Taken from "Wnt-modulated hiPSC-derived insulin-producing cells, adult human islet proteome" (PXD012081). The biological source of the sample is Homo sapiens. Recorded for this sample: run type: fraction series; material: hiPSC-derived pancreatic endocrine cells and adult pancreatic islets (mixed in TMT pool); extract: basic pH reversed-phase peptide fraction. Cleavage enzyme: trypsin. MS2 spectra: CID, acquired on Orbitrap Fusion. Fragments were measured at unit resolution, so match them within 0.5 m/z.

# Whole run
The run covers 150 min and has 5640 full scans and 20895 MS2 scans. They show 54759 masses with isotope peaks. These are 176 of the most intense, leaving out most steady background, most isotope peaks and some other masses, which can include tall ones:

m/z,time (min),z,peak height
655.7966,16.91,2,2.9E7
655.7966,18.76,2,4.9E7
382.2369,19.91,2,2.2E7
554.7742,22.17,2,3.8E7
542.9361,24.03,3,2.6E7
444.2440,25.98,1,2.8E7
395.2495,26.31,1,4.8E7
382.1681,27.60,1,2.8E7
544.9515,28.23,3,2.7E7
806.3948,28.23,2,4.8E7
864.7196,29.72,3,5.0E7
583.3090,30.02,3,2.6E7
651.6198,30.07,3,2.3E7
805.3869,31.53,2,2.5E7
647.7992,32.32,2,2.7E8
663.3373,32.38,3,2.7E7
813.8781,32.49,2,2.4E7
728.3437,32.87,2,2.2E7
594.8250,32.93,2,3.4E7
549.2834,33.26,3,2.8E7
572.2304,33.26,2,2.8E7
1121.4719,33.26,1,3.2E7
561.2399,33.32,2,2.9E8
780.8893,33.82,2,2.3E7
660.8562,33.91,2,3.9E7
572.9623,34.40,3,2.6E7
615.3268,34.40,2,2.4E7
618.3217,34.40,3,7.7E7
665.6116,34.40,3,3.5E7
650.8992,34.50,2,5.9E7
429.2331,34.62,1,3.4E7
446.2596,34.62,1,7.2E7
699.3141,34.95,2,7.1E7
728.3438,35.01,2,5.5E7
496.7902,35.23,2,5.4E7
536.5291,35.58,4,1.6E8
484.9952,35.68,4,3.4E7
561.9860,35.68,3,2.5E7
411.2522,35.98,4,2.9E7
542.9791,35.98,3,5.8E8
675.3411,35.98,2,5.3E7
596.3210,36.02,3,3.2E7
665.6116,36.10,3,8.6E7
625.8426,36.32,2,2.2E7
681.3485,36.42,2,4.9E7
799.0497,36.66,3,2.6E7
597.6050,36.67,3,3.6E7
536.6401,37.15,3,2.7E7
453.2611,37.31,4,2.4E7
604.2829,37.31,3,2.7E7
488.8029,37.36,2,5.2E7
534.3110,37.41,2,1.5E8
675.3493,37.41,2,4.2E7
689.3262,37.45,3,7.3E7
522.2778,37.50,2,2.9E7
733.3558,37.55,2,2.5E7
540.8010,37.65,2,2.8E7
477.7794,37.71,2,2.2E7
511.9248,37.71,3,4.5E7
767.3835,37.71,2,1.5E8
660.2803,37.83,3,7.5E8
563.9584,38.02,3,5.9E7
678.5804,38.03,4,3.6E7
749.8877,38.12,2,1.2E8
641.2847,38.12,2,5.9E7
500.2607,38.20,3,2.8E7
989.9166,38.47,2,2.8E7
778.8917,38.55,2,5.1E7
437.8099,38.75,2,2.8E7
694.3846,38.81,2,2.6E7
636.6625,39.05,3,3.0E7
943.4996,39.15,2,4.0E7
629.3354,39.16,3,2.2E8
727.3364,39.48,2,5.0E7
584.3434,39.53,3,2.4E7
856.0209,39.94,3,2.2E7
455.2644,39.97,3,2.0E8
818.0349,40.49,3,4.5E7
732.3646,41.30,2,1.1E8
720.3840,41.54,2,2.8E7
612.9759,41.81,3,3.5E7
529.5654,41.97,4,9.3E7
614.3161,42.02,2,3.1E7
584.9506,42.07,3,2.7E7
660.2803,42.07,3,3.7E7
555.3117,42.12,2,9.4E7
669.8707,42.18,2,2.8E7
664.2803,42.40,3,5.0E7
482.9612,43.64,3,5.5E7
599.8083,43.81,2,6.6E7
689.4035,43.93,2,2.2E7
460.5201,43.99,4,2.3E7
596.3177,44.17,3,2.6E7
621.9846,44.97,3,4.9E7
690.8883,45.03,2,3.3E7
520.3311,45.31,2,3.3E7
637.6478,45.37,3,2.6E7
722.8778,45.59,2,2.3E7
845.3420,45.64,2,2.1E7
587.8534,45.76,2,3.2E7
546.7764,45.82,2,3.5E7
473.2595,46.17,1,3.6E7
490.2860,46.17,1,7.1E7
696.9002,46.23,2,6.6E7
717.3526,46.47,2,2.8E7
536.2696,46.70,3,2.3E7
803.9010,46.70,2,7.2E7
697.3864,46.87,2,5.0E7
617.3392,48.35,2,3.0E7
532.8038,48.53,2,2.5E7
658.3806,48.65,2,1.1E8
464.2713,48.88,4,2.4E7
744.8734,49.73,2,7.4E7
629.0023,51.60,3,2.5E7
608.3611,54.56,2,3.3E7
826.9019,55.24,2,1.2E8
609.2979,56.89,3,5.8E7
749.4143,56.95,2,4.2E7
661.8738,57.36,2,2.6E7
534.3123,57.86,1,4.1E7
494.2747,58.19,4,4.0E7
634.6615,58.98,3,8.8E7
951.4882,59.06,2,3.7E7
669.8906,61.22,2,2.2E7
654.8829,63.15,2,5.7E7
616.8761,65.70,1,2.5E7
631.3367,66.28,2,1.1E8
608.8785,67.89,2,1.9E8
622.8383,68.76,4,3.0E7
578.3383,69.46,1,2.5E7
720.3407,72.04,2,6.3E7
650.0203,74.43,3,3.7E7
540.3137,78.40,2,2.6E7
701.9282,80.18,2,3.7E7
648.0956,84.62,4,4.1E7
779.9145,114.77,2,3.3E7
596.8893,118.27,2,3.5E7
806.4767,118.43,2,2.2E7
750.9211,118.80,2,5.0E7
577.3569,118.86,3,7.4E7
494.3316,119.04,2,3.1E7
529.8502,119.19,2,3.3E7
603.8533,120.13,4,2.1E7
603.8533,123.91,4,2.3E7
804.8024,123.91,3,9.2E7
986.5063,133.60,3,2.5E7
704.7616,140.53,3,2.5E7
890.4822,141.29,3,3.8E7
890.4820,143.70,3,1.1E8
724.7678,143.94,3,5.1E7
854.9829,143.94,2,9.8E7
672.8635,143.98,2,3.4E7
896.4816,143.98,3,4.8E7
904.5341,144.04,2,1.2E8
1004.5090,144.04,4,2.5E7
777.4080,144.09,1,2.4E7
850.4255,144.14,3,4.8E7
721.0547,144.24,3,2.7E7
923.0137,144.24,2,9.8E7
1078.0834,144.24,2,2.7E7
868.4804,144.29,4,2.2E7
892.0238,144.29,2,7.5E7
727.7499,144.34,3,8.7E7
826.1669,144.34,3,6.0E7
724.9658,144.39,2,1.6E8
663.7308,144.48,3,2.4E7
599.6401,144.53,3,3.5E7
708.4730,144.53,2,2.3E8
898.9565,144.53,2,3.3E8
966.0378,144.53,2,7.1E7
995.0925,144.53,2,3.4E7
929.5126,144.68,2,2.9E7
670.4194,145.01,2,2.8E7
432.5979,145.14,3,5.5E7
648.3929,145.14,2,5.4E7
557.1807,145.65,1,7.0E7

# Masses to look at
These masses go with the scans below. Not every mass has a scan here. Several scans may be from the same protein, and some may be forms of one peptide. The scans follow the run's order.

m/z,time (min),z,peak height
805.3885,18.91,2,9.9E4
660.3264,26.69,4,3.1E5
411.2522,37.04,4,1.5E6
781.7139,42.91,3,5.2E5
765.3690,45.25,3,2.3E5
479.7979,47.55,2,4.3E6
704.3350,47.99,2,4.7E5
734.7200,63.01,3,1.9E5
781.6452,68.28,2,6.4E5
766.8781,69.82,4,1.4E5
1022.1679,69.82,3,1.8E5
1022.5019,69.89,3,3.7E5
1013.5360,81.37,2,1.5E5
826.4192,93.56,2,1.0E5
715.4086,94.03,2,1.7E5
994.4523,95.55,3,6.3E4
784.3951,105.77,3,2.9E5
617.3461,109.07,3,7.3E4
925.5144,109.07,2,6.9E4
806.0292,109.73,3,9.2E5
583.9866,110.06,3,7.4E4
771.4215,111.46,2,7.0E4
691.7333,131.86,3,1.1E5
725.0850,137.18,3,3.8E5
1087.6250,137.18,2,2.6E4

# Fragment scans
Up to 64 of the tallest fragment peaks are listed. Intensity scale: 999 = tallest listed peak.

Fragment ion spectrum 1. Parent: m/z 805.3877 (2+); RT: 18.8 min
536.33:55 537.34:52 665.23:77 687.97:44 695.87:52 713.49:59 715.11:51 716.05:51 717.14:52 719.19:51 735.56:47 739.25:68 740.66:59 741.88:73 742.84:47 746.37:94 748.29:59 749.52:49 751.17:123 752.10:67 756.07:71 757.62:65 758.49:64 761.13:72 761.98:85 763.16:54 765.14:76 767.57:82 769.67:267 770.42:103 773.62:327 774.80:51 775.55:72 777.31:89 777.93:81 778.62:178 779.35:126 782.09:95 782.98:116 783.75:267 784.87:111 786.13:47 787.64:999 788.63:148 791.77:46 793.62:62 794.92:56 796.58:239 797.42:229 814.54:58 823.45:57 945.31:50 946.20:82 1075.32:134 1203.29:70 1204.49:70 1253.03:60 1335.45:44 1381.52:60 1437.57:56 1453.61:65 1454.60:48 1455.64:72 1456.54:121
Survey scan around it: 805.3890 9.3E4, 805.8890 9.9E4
Peptide candidates:
* (tmt)-GAQTQTEEEMTR, probability 90%
What each peak is: 536.33 is y4, 665.23 is y5, 777.31 is y6-NH3, 796.58 is precursor-H2O++

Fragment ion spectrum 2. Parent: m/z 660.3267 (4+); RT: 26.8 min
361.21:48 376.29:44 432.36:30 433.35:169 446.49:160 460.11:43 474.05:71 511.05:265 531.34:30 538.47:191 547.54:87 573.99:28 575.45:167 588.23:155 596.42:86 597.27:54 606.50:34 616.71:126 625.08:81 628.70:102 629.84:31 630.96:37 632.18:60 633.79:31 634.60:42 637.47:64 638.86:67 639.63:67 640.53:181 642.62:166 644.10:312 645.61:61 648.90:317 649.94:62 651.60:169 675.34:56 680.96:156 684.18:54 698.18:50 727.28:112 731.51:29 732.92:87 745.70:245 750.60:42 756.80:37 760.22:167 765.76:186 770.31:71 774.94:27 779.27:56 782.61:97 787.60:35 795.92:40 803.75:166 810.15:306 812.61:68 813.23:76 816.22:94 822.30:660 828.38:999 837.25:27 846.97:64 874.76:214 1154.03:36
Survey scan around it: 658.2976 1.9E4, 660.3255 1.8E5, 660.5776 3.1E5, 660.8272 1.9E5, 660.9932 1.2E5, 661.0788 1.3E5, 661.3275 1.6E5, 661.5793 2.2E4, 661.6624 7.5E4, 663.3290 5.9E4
Peptide candidates:
* (tmt)-TEK(tmt)EEVGEEEESTRGEGER, probability 99%
What each peak is: 361.21 is y3, 446.49 is y8++, 511.05 is y9++, 575.45 is y10++, 732.92 is y13++, 782.61 is y14++, 846.97 is y15++, 727.28 is y17+++, 538.47 is b5++, 588.23 is b6++, 616.71 is b7++, 680.96 is b8++, 745.70 is b9++, 810.15 is b10++, 874.76 is b11++, 760.22 is b16+++, 822.30 is b18+++, 432.36 is a2

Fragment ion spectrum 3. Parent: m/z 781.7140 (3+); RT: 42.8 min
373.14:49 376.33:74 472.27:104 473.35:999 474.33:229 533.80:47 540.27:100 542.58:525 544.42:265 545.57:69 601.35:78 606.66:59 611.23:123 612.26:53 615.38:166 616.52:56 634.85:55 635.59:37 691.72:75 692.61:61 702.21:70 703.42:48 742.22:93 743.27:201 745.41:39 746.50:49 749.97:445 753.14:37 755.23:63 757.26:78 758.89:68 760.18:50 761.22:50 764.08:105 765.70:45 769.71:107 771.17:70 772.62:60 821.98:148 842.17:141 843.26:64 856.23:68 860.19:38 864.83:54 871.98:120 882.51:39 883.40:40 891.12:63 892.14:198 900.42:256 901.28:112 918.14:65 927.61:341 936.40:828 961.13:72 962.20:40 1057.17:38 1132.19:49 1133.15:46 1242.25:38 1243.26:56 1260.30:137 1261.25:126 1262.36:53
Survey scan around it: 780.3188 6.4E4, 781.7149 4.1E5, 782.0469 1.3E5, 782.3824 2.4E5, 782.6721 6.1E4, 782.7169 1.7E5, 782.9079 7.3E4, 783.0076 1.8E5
Peptide candidates:
* (ac)-SNEVETSATNGQPDQQAAPK(tmt), probability 99%
What each peak is: 376.33 is y1, 473.35 is y2, 544.42 is y3, 615.38 is y4, 743.27 is y5, 542.58 is y8++, 634.85 is y10++, 742.22 is y12++, 871.98 is y15++, 373.14 is b3, 472.27 is b4, 601.35 is b5, 702.21 is b6, 900.42 is b17++, 936.40 is y16++ or b18++, 474.33 is y2 iso1, 545.57 is y3 iso1, 616.52 is y4 iso1

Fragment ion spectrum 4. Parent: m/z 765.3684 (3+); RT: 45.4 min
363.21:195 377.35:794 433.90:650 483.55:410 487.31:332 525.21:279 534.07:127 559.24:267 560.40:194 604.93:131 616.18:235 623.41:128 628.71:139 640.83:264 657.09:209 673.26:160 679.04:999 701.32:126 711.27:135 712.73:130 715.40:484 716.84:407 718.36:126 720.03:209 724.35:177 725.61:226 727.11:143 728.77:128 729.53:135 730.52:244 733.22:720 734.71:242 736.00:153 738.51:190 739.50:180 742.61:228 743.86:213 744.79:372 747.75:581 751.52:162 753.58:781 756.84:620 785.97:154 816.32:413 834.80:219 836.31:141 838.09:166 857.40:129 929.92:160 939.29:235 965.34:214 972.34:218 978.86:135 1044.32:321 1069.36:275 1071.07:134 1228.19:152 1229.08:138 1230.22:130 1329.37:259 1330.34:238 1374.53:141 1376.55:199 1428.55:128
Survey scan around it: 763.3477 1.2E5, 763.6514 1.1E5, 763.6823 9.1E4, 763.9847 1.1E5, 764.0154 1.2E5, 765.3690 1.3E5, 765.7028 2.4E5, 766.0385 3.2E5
Peptide candidates:
* (tmt)-EAEGHIVTC(cam)ETNTGEVYR, probability 99%
What each peak is: 623.41 is y5, 724.35 is y6, 939.29 is y8, 1329.37 is y11, 1428.55 is y12, 559.24 is b3, 616.18 is b4, 377.35 is b5++, 433.90 is b6++, 965.34 is b7, 483.55 is b7++, 728.77 is b11++, 785.97 is b12++, 836.31 is b13++, 978.86 is b16++, 604.93 is b9-H2O++, 1330.34 is y11 iso1

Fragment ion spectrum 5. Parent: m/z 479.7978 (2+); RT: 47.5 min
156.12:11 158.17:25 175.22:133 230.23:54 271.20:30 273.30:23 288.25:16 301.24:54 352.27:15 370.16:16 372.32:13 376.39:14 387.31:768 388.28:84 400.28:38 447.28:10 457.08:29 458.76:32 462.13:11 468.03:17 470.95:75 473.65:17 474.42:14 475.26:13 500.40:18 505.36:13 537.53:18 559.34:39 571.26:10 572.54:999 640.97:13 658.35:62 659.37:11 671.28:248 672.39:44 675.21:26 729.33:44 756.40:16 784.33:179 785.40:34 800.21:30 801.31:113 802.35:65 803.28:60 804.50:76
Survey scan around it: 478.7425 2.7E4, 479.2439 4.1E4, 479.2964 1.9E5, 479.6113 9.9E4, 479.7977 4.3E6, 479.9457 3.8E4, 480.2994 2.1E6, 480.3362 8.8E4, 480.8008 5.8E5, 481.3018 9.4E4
Peptide candidates:
* (tmt)-AVGDVLR, probability 99%
What each peak is: 175.22 is y1, 387.31 is y3, 559.34 is y5, 658.35 is y6, 301.24 is b1, 400.28 is b2, 572.54 is b4, 671.28 is b5, 784.33 is b6, 158.17 is y1-NH3, 273.30 is a1, 470.95 is precursor-H2O++, 388.28 is y3 iso1, 659.37 is y6 iso1, 672.39 is b5 iso1, 785.40 is b6 iso1

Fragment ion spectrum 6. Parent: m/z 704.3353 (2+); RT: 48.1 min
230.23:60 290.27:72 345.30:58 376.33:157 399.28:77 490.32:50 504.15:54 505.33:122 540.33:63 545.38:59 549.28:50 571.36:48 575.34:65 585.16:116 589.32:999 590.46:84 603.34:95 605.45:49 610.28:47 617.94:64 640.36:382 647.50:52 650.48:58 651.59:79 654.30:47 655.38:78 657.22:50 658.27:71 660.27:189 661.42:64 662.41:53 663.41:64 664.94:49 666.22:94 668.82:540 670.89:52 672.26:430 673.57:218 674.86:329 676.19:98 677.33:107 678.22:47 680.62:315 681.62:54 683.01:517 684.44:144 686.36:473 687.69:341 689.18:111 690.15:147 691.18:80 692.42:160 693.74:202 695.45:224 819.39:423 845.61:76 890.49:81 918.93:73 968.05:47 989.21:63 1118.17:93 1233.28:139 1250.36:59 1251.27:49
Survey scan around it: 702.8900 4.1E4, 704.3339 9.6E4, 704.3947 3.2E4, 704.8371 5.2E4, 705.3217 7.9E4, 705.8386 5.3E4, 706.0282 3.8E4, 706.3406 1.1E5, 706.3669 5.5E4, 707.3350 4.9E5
Peptide candidates:
* (tmt)-DVMEDAVEDR, probability 99%
What each peak is: 290.27 is y2, 589.32 is y5, 345.30 is b1, 575.34 is b3, 819.39 is b5, 890.49 is b6, 571.36 is y5-H2O, 686.36 is b4-H2O, 676.19 is a4, 695.45 is precursor-H2O++, 590.46 is y5 iso1

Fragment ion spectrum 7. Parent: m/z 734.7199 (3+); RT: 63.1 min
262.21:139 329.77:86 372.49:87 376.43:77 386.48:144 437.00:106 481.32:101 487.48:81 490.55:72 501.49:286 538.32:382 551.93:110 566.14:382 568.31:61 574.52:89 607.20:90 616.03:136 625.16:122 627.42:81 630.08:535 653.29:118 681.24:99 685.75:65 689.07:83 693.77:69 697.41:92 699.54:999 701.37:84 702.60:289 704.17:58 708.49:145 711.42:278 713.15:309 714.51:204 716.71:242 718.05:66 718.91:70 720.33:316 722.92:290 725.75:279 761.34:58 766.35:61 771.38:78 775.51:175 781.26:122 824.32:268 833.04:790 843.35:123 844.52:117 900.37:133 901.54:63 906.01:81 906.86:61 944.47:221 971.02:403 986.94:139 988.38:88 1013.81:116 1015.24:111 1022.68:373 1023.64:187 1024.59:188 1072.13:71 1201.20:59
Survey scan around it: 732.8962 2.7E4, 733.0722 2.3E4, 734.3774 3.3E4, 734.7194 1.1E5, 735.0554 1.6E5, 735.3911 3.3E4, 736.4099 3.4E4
Peptide candidates:
* (tmt)-K(tmt)ALTEEQYQDFESR, probability 99%
What each peak is: 262.21 is y2, 538.32 is y4, 653.29 is y5, 781.26 is y6, 944.47 is y7, 716.71 is y11++, 329.77 is b2++, 771.38 is b3, 386.48 is b3++, 437.00 is b4++, 501.49 is b5++, 566.14 is b6++, 630.08 is b7++, 711.42 is b8++, 775.51 is b9++, 833.04 is b10++, 971.02 is b12++, 702.60 is b8-H2O++

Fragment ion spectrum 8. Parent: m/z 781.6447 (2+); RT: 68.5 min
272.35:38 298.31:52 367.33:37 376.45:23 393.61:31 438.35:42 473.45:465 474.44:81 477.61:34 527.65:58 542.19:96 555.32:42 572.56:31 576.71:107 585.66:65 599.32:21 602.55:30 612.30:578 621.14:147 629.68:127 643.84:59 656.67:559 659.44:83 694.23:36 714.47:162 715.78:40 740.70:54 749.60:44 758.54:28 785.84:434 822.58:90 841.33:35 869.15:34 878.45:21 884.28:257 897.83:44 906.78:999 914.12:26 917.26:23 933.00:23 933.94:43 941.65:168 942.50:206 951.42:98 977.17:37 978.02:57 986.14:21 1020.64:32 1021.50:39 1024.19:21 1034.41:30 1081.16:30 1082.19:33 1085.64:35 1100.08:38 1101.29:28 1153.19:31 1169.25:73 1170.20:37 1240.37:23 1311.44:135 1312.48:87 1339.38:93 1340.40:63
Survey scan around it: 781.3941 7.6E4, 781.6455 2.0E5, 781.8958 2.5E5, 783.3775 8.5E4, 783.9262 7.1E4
Peptide candidates: none found

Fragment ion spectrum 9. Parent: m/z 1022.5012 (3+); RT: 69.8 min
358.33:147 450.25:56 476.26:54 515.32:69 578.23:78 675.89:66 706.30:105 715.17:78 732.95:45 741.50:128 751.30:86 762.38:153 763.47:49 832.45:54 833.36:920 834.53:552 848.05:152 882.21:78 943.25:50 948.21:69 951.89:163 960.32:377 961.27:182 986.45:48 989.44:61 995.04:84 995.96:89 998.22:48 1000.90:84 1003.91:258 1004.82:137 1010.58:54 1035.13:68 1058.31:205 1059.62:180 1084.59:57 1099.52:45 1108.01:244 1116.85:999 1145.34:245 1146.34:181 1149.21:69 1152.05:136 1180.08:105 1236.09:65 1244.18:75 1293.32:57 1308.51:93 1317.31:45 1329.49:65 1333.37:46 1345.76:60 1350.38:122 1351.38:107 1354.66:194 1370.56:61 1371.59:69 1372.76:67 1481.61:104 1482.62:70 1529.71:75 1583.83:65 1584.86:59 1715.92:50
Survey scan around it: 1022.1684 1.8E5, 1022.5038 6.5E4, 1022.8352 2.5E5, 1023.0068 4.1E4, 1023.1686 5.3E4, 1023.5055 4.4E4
Peptide candidates:
* (tmt)-QPPPLAPQSPQGGVMGGSNSNQQQQM(ox)R selected as M+1, probability 85%
What each peak is: 450.25 is y3, 578.23 is y4, 706.30 is y5, 948.21 is y7, 1293.32 is y11, 1350.38 is y12, 675.89 is y12++, 1481.61 is y13, 741.50 is y13++, 848.05 is y16++, 960.32 is y18++, 1003.91 is y19++, 1116.85 is y21++, 1152.05 is y22++, 358.33 is b1, 762.38 is b5, 833.36 is b6, 1145.34 is b9, 1370.56 is b11, 1583.83 is b14, 1180.08 is b22++, 1244.18 is b23++, 1308.51 is b24++, 995.04 is y19-H2O++, 951.89 is y18-NH3++ or y18-H2O++, 763.47 is b5 iso1, 834.53 is b6 iso1, 1146.34 is b9 iso1, 1351.38 is y12 iso1, 1482.62 is y13 iso1, 1584.86 is b14 iso1

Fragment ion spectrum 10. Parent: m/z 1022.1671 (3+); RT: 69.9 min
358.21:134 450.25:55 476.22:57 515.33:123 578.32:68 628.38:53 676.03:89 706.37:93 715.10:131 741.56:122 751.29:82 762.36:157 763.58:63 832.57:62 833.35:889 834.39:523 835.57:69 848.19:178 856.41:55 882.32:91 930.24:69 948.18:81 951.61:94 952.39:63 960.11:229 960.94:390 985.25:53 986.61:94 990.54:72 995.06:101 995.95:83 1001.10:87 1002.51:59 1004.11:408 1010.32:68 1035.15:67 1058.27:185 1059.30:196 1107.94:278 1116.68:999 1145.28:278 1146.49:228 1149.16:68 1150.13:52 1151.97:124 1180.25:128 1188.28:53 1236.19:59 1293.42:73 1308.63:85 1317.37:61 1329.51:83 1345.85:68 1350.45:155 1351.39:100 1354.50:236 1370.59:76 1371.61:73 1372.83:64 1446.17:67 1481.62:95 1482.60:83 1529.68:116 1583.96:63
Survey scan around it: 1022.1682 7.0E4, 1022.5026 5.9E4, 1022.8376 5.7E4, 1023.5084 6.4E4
Peptide candidates:
* (tmt)-QPPPLAPQSPQGGVMGGSNSNQQQQM(ox)R, probability 99%
What each peak is: 450.25 is y3, 578.32 is y4, 706.37 is y5, 948.18 is y7, 1293.42 is y11, 1350.45 is y12, 676.03 is y12++, 1481.62 is y13, 741.56 is y13++, 848.19 is y16++, 960.11 is y18++, 1004.11 is y19++, 1116.68 is y21++, 1151.97 is y22++, 1354.50 is y26++, 358.21 is b1, 762.36 is b5, 833.35 is b6, 1370.59 is b11, 1583.96 is b14, 1180.25 is b22++, 1308.63 is b24++, 995.06 is y19-H2O++, 1351.39 is y12 iso1, 1371.61 is b11 iso1, 1482.60 is y13 iso1

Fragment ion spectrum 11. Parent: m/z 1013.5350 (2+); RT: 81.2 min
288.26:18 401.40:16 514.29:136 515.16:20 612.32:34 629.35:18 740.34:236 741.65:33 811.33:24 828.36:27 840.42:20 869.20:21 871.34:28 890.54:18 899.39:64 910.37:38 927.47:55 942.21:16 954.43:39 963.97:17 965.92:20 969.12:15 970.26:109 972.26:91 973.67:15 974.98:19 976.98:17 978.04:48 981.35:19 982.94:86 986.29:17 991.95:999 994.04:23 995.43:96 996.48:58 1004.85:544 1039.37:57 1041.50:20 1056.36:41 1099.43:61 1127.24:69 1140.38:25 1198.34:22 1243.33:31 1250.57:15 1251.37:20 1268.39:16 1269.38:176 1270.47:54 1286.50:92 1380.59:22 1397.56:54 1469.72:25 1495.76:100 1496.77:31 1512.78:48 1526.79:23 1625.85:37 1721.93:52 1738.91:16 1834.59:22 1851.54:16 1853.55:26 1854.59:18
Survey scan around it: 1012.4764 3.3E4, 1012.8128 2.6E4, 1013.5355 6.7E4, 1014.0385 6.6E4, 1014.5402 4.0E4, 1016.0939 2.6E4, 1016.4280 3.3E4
Peptide candidates:
* (ac)-M(ox)DPAGRARGQGATAGGLLLR, probability 55%
What each peak is: 514.29 is y4, 871.34 is y9, 1056.36 is y11, 1269.38 is y13, 1721.93 is y18, 970.26 is b9, 1512.78 is b16, 1625.85 is b17, 1039.37 is y11-NH3, 1380.59 is b14-H2O, 1495.76 is b16-NH3, 740.34 is b7-NH3 or y15-H2O++, 1004.85 is precursor-H2O++, 515.16 is y4 iso1, 1270.47 is y13 iso1

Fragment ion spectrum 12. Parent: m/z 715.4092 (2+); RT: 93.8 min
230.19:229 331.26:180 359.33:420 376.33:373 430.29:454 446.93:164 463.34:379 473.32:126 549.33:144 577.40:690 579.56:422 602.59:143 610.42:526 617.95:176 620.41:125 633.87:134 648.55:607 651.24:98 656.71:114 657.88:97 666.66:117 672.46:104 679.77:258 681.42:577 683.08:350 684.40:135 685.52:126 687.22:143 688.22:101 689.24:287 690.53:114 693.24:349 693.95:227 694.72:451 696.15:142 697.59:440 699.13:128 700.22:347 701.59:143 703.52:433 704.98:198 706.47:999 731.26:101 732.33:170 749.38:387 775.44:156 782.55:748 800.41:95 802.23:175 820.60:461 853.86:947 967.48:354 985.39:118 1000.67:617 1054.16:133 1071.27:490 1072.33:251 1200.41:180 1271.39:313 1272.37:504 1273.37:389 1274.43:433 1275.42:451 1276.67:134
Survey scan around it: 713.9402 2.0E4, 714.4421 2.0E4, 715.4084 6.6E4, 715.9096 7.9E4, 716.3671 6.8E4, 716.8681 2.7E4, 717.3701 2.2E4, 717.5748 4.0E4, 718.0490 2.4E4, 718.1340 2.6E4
Peptide candidates:
* (tmt)-EAFATAFSK(tmt), probability 99%
What each peak is: 376.33 is y1, 463.34 is y2, 610.42 is y3, 681.42 is y4, 782.55 is y5, 1000.67 is y7, 359.33 is b1, 430.29 is b2, 577.40 is b3, 648.55 is b4, 749.38 is b5, 820.60 is b6, 967.48 is b7, 331.26 is a1, 549.33 is a3, 620.41 is a4, 706.47 is precursor-H2O++

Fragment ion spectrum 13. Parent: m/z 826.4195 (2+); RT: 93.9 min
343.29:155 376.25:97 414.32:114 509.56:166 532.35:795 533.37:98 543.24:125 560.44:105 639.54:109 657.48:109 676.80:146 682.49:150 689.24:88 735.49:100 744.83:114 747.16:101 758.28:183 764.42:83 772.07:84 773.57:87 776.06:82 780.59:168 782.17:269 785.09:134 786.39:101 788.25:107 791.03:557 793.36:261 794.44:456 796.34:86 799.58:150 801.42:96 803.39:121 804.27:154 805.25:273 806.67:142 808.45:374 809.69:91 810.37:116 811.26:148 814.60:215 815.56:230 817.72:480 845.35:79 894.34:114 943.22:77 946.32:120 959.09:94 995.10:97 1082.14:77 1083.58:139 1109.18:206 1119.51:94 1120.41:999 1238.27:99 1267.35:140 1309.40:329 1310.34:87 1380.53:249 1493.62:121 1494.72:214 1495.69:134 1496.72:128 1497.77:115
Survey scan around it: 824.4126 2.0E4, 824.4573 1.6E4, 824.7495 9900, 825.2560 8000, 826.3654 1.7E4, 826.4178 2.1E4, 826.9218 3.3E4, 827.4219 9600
Peptide candidates:
* (tmt)-LAENTSC(cam)DFLPR, probability 99%
What each peak is: 532.35 is y4, 894.34 is y7, 995.10 is y8, 1109.18 is y9, 1238.27 is y10, 1309.40 is y11, 343.29 is b1, 414.32 is b2, 543.24 is b3, 657.48 is b4, 758.28 is b5, 845.35 is b6, 1120.41 is b8, 1267.35 is b9, 1380.53 is b10, 817.72 is precursor-H2O++, 533.37 is y4 iso1, 1310.34 is y11 iso1

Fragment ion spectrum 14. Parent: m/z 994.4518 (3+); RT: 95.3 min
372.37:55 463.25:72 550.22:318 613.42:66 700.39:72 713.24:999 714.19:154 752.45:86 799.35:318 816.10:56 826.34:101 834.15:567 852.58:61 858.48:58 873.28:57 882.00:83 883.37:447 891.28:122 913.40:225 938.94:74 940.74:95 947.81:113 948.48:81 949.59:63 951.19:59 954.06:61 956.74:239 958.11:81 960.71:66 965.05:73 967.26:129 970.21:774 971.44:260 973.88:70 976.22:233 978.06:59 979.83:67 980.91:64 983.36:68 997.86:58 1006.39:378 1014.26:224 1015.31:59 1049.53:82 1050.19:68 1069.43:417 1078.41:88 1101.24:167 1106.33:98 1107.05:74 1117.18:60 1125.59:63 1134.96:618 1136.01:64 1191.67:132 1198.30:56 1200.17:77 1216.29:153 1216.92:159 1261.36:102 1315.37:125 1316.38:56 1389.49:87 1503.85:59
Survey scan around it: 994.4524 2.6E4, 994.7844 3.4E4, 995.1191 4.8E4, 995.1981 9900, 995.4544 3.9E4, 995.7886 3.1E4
Peptide candidates:
* (tmt)-AAGPSSVNTSC(cam)QNYDMVSGIYSC(cam)QR, probability 99%
What each peak is: 463.25 is y3, 550.22 is y4, 713.24 is y5, 826.34 is y6, 883.37 is y7, 970.21 is y8, 1069.43 is y9, 1315.37 is y11, 940.74 is y15++, 613.42 is b5, 700.39 is b6, 799.35 is b7, 913.40 is b8, 1014.26 is b9, 1101.24 is b10, 1261.36 is b11, 1389.49 is b12, 752.45 is b13++, 834.15 is b14++, 891.28 is b15++, 956.74 is b16++, 1006.39 is b17++, 1050.19 is b18++, 1078.41 is b19++, 1134.96 is b20++, 1216.92 is b21++, 947.81 is b16-H2O++, 714.19 is y5 iso1, 1015.31 is b9 iso1, 1316.38 is y11 iso1

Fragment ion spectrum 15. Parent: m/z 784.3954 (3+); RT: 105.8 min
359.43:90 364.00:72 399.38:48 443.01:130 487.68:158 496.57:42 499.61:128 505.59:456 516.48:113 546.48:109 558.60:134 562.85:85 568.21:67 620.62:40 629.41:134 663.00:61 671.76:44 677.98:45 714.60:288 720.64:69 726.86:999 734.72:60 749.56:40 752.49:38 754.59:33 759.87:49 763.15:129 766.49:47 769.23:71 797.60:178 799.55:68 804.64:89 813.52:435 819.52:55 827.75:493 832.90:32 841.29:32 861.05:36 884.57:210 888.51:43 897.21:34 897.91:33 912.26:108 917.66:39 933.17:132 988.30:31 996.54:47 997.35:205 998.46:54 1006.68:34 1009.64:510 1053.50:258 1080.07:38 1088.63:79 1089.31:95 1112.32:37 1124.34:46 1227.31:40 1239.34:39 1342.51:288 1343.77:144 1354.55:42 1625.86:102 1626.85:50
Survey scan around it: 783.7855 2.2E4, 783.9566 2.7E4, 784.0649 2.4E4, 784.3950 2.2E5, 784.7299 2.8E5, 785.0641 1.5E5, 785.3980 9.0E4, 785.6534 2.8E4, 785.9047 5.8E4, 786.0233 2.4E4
Peptide candidates:
* (tmt)-NSDPALGLDDDPDAPAAQLAR, probability 99%
What each peak is: 359.43 is y3, 487.68 is y4, 558.60 is y5, 629.41 is y6, 726.86 is y7, 364.00 is y7++, 797.60 is y8, 399.38 is y8++, 1009.64 is y10, 505.59 is y10++, 562.85 is y11++, 620.62 is y12++, 677.98 is y13++, 734.72 is y14++, 763.15 is y15++, 819.52 is y16++, 546.48 is b3, 714.60 is b5, 827.75 is b6, 884.57 is b7, 443.01 is b7++, 499.61 is b8++, 720.64 is b12++, 1625.86 is b14, 813.52 is b14++, 933.17 is b17++, 997.35 is b18++, 1053.50 is b19++, 1089.31 is b20++, 496.57 is y10-H2O++, 663.00 is b11-H2O++, 804.64 is b14-H2O++, 888.51 is b16-H2O++, 988.30 is b18-H2O++, 799.55 is a6, 1626.85 is b14 iso1

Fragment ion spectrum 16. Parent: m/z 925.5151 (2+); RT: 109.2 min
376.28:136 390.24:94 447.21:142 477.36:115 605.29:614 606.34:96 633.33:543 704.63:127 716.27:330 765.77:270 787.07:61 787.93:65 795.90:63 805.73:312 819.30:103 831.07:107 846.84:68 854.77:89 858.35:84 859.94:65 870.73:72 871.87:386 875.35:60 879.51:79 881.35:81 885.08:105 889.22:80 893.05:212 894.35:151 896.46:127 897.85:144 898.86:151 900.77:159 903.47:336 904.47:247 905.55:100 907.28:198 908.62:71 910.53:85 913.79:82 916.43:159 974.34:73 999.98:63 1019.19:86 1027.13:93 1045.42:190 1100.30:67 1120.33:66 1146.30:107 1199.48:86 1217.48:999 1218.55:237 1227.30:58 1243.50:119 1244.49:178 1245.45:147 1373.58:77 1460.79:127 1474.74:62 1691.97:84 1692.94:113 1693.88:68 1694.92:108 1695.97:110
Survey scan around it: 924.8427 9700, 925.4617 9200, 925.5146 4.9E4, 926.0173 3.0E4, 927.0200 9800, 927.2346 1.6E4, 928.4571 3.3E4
Peptide candidates:
* (tmt)-C(cam)GWPTTITVQTK(tmt), probability 99%
What each peak is: 376.28 is y1, 477.36 is y2, 704.63 is y4, 805.73 is y5, 1217.48 is y9, 1460.79 is y11, 390.24 is b1, 447.21 is b2, 633.33 is b3, 1045.42 is b7, 1373.58 is b10, 1474.74 is b11, 605.29 is y3 or a3, 916.43 is precursor-H2O++, 1218.55 is y9 iso1

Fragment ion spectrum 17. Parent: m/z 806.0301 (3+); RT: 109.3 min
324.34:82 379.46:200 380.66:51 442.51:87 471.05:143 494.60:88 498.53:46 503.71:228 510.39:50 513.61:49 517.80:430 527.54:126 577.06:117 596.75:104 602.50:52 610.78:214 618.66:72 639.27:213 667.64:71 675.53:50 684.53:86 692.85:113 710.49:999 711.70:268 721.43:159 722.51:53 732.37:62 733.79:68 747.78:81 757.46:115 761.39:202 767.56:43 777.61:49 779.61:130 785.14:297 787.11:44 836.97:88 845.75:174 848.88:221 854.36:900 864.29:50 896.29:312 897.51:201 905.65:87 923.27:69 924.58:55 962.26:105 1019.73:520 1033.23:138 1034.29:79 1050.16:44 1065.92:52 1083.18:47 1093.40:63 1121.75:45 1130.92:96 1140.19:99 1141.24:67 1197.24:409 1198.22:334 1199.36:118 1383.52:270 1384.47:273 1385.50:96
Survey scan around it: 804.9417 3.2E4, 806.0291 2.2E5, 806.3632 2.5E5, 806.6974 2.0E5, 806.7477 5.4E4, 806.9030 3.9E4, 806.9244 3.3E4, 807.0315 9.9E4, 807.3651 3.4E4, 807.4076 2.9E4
Peptide candidates:
* (tmt)-GPGGPDWHWGGC(cam)SDNIDFGR, probability 99%
What each peak is: 721.43 is y6, 923.27 is y8, 1140.19 is y10, 1197.24 is y11, 1383.52 is y12, 710.49 is b6, 896.29 is b7, 610.78 is b9++, 639.27 is b10++, 667.64 is b11++, 747.78 is b12++, 905.65 is b15++, 962.26 is b16++, 1019.73 is b17++, 1121.75 is b19++, 722.51 is y6 iso1, 1141.24 is y10 iso1, 1198.22 is y11 iso1, 1384.47 is y12 iso1

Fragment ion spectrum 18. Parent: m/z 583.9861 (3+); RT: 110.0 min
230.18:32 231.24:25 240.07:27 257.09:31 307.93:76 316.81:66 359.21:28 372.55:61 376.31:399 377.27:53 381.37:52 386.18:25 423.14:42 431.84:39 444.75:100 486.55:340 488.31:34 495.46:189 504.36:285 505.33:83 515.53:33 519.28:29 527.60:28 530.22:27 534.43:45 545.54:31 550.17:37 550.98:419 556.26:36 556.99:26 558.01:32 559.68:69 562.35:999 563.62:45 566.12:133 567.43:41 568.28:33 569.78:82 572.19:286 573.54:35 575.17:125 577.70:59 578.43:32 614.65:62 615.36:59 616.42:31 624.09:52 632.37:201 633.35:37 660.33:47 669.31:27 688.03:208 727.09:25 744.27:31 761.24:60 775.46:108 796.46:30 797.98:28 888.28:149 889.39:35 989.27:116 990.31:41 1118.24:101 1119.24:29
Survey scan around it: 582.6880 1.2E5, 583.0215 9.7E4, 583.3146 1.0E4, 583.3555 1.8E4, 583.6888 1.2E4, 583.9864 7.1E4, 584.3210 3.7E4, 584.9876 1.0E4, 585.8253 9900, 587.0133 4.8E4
Peptide candidates:
* (tmt)-MDLADLTEQQK(tmt), probability 99%
What each peak is: 376.31 is y1, 504.36 is y2, 632.37 is y3, 761.24 is y4, 431.84 is y5++, 488.31 is y6++, 660.33 is b4, 775.46 is b5, 888.28 is b6, 444.75 is b6++, 989.27 is b7, 495.46 is b7++, 1118.24 is b8, 688.03 is b10++, 744.27 is y4-NH3, 486.55 is b7-H2O++, 550.98 is b8-H2O++, 572.19 is y8-H2O++ or b3-NH3, 377.27 is y1 iso1, 505.33 is y2 iso1, 633.35 is y3 iso1, 889.39 is b6 iso1, 990.31 is b7 iso1, 1119.24 is b8 iso1

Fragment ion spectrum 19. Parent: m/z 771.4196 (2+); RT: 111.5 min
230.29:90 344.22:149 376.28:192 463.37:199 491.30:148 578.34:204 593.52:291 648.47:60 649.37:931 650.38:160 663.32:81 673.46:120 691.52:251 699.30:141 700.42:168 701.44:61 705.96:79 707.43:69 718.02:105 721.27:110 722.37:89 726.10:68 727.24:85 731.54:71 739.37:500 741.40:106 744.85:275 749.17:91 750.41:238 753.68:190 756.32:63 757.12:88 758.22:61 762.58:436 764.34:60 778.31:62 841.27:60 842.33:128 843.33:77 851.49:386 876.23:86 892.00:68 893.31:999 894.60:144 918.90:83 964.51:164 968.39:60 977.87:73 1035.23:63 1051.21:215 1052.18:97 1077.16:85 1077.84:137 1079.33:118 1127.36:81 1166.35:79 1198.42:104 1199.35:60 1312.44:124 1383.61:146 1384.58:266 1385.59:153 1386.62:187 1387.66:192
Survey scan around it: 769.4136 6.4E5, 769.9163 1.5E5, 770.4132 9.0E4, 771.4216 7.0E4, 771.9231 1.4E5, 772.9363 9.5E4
Peptide candidates:
* (tmt)-NFSISDWSK(tmt), probability 99%
What each peak is: 376.28 is y1, 463.37 is y2, 649.37 is y3, 764.34 is y4, 851.49 is y5, 964.51 is y6, 344.22 is b1, 491.30 is b2, 578.34 is b3, 691.52 is b4, 778.31 is b5, 893.31 is b6, 673.46 is b4-H2O, 750.41 is a5, 762.58 is precursor-H2O++, 650.38 is y3 iso1

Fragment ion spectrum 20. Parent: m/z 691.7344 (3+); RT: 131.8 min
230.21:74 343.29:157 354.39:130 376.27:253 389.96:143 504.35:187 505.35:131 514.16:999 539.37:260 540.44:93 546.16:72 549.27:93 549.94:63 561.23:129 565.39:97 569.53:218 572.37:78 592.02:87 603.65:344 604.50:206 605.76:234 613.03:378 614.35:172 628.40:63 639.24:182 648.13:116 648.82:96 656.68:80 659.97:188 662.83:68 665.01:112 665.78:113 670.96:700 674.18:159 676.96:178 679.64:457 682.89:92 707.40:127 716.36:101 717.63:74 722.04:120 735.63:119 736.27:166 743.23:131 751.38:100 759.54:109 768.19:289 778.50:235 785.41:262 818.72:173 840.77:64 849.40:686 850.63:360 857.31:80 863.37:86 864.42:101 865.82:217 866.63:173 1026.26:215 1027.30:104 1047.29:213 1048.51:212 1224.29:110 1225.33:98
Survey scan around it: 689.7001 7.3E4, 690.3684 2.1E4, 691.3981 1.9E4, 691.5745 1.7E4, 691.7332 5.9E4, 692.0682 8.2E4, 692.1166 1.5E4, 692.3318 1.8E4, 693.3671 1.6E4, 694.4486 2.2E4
Peptide candidates:
* (tmt)-LPVPAAAPTPWETHK(tmt), probability 99%
What each peak is: 376.27 is y1, 614.35 is y3, 743.23 is y4, 514.16 is y6++, 613.03 is y8++, 648.82 is y9++, 768.19 is y12++, 865.82 is y14++, 343.29 is b1, 539.37 is b3, 707.40 is b5, 778.50 is b6, 665.78 is b11++, 849.40 is b7 or b14++, 540.44 is b3 iso1

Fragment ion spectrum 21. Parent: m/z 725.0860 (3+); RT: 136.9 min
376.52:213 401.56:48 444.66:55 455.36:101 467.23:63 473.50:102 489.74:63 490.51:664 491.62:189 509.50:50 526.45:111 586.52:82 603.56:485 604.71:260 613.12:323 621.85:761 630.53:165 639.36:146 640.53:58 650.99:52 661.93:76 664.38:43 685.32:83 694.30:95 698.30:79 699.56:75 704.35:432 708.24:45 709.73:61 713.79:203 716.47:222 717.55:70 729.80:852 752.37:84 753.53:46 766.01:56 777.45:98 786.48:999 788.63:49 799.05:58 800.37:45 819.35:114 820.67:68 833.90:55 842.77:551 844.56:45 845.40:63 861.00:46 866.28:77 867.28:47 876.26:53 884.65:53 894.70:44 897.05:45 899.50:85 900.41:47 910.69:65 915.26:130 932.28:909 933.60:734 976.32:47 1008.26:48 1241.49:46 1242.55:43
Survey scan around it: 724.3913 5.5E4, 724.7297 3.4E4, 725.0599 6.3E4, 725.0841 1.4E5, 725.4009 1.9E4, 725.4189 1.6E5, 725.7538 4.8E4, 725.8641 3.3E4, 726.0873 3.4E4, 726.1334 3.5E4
Peptide candidates:
* (tmt)-C(cam)TLTNIPQTQALLNK(tmt), probability 99%
What each peak is: 376.52 is y1, 490.51 is y2, 603.56 is y3, 716.47 is y4, 621.85 is y9++, 819.35 is b5, 694.30 is b10++, 729.80 is b11++, 899.50 is b14++, 699.56 is y4-NH3, 685.32 is b10-H2O++, 473.50 is y2-NH3 or b2-H2O, 586.52 is y3-NH3 or b3-H2O, 491.62 is y2 iso1, 717.55 is y4 iso1

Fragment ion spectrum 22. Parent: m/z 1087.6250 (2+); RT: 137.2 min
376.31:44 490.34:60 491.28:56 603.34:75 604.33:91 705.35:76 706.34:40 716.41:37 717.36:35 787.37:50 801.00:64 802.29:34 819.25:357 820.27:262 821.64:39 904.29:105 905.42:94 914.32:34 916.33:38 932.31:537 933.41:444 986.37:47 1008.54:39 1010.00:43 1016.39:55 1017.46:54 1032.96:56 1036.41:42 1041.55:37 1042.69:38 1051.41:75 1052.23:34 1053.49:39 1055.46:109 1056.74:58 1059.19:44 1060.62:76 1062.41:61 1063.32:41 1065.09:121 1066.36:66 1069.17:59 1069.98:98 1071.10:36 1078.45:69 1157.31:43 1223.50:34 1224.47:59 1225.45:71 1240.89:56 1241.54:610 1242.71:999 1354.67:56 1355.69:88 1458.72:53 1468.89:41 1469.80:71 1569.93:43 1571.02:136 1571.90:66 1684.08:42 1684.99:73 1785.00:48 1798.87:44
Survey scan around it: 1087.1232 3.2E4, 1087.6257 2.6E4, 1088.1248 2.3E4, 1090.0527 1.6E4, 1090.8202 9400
Relative to scan 21, the neutral mass is about 1.00 Da heavier. Recurring here: scan 21's b5, y1, y2, y3 and y4.
Peptide candidates:
* (tmt)-C(cam)TLTNIPQTQ(deam)ALLNK(tmt), probability 65%
* (tmt)-C(cam)TLTN(deam)IPQTQALLNK(tmt), probability 10%
* (tmt)-C(cam)TLTNIPQTQALLNK(tmt) selected as M+1, probability 10%
Either deamidation, or the instrument picked a heavier isotope.
What each peak is for the leading candidate: 376.31 is y1, 490.34 is y2, 603.34 is y3, 716.41 is y4, 787.37 is y5, 1242.71 is y9, 1355.69 is y10, 1469.80 is y11, 1571.02 is y12, 1684.08 is y13, 1785.00 is y14, 604.33 is b3, 705.35 is b4, 819.25 is b5, 932.31 is b6, 1458.72 is b11, 1684.99 is b13, 1798.87 is b14, 802.29 is b5-NH3, 914.32 is b6-H2O, 1241.54 is b9-NH3, 904.29 is a6, 706.34 is b4 iso1

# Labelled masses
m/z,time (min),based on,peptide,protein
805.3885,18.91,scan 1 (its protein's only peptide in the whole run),(tmt)-GAQTQTEEEMTR,FSTL1 (rests on one peptide)
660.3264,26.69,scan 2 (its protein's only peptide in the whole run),(tmt)-TEK(tmt)EEVGEEEESTRGEGER,USP35 (rests on one peptide)
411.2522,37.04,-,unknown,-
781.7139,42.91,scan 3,(ac)-SNEVETSATNGQPDQQAAPK(tmt),DAB2
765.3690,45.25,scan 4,(tmt)-EAEGHIVTC(cam)ETNTGEVYR,SNRPD3
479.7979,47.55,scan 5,(tmt)-AVGDVLR,WNT1
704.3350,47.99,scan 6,(tmt)-DVMEDAVEDR,STXBP2
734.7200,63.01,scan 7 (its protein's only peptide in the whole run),(tmt)-K(tmt)ALTEEQYQDFESR,ATP9B (rests on one peptide)
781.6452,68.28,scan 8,unknown,-
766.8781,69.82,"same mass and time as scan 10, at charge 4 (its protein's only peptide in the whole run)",(tmt)-QPPPLAPQSPQGGVMGGSNSNQQQQM(ox)R,YAP1 (rests on one peptide)
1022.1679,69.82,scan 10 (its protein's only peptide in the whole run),(tmt)-QPPPLAPQSPQGGVMGGSNSNQQQQM(ox)R,YAP1 (rests on one peptide)
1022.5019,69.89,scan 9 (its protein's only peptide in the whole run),(tmt)-QPPPLAPQSPQGGVMGGSNSNQQQQM(ox)R selected as M+1,YAP1 (rests on one peptide)
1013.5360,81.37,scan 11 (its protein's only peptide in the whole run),(ac)-M(ox)DPAGRARGQGATAGGLLLR (uncertain),"ANKDD1B, if the peptide is right (rests on one peptide)"
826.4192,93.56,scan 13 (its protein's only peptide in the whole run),(tmt)-LAENTSC(cam)DFLPR,ATRIP (rests on one peptide)
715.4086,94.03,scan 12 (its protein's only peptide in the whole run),(tmt)-EAFATAFSK(tmt),ZBED1 (rests on one peptide)
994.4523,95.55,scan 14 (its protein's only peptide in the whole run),(tmt)-AAGPSSVNTSC(cam)QNYDMVSGIYSC(cam)QR,PDSS2 (rests on one peptide)
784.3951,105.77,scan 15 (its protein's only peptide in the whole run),(tmt)-NSDPALGLDDDPDAPAAQLAR,PCSK1N (rests on one peptide)
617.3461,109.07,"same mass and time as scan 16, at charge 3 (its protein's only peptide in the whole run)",(tmt)-C(cam)GWPTTITVQTK(tmt),MYCBP2 (rests on one peptide)
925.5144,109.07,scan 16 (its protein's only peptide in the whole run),(tmt)-C(cam)GWPTTITVQTK(tmt),MYCBP2 (rests on one peptide)
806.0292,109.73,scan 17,(tmt)-GPGGPDWHWGGC(cam)SDNIDFGR,WNT1
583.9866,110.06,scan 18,(tmt)-MDLADLTEQQK(tmt),MTG1
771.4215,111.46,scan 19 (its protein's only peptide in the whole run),(tmt)-NFSISDWSK(tmt),AREL1 (rests on one peptide)
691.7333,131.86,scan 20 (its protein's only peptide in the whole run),(tmt)-LPVPAAAPTPWETHK(tmt),TBL3 (rests on one peptide)
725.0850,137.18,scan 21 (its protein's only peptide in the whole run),(tmt)-C(cam)TLTNIPQTQALLNK(tmt),SEC24B (rests on one peptide)
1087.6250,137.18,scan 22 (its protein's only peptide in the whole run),(tmt)-C(cam)TLTNIPQTQ(deam)ALLNK(tmt) (uncertain),SEC24B (rests on one peptide)

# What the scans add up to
- Scans 5 and 17: 2 peptides of Proto-oncogene Wnt-1 (WNT1, P04628). These scans cover residues 159-178 and 241-247 of its 370 residues.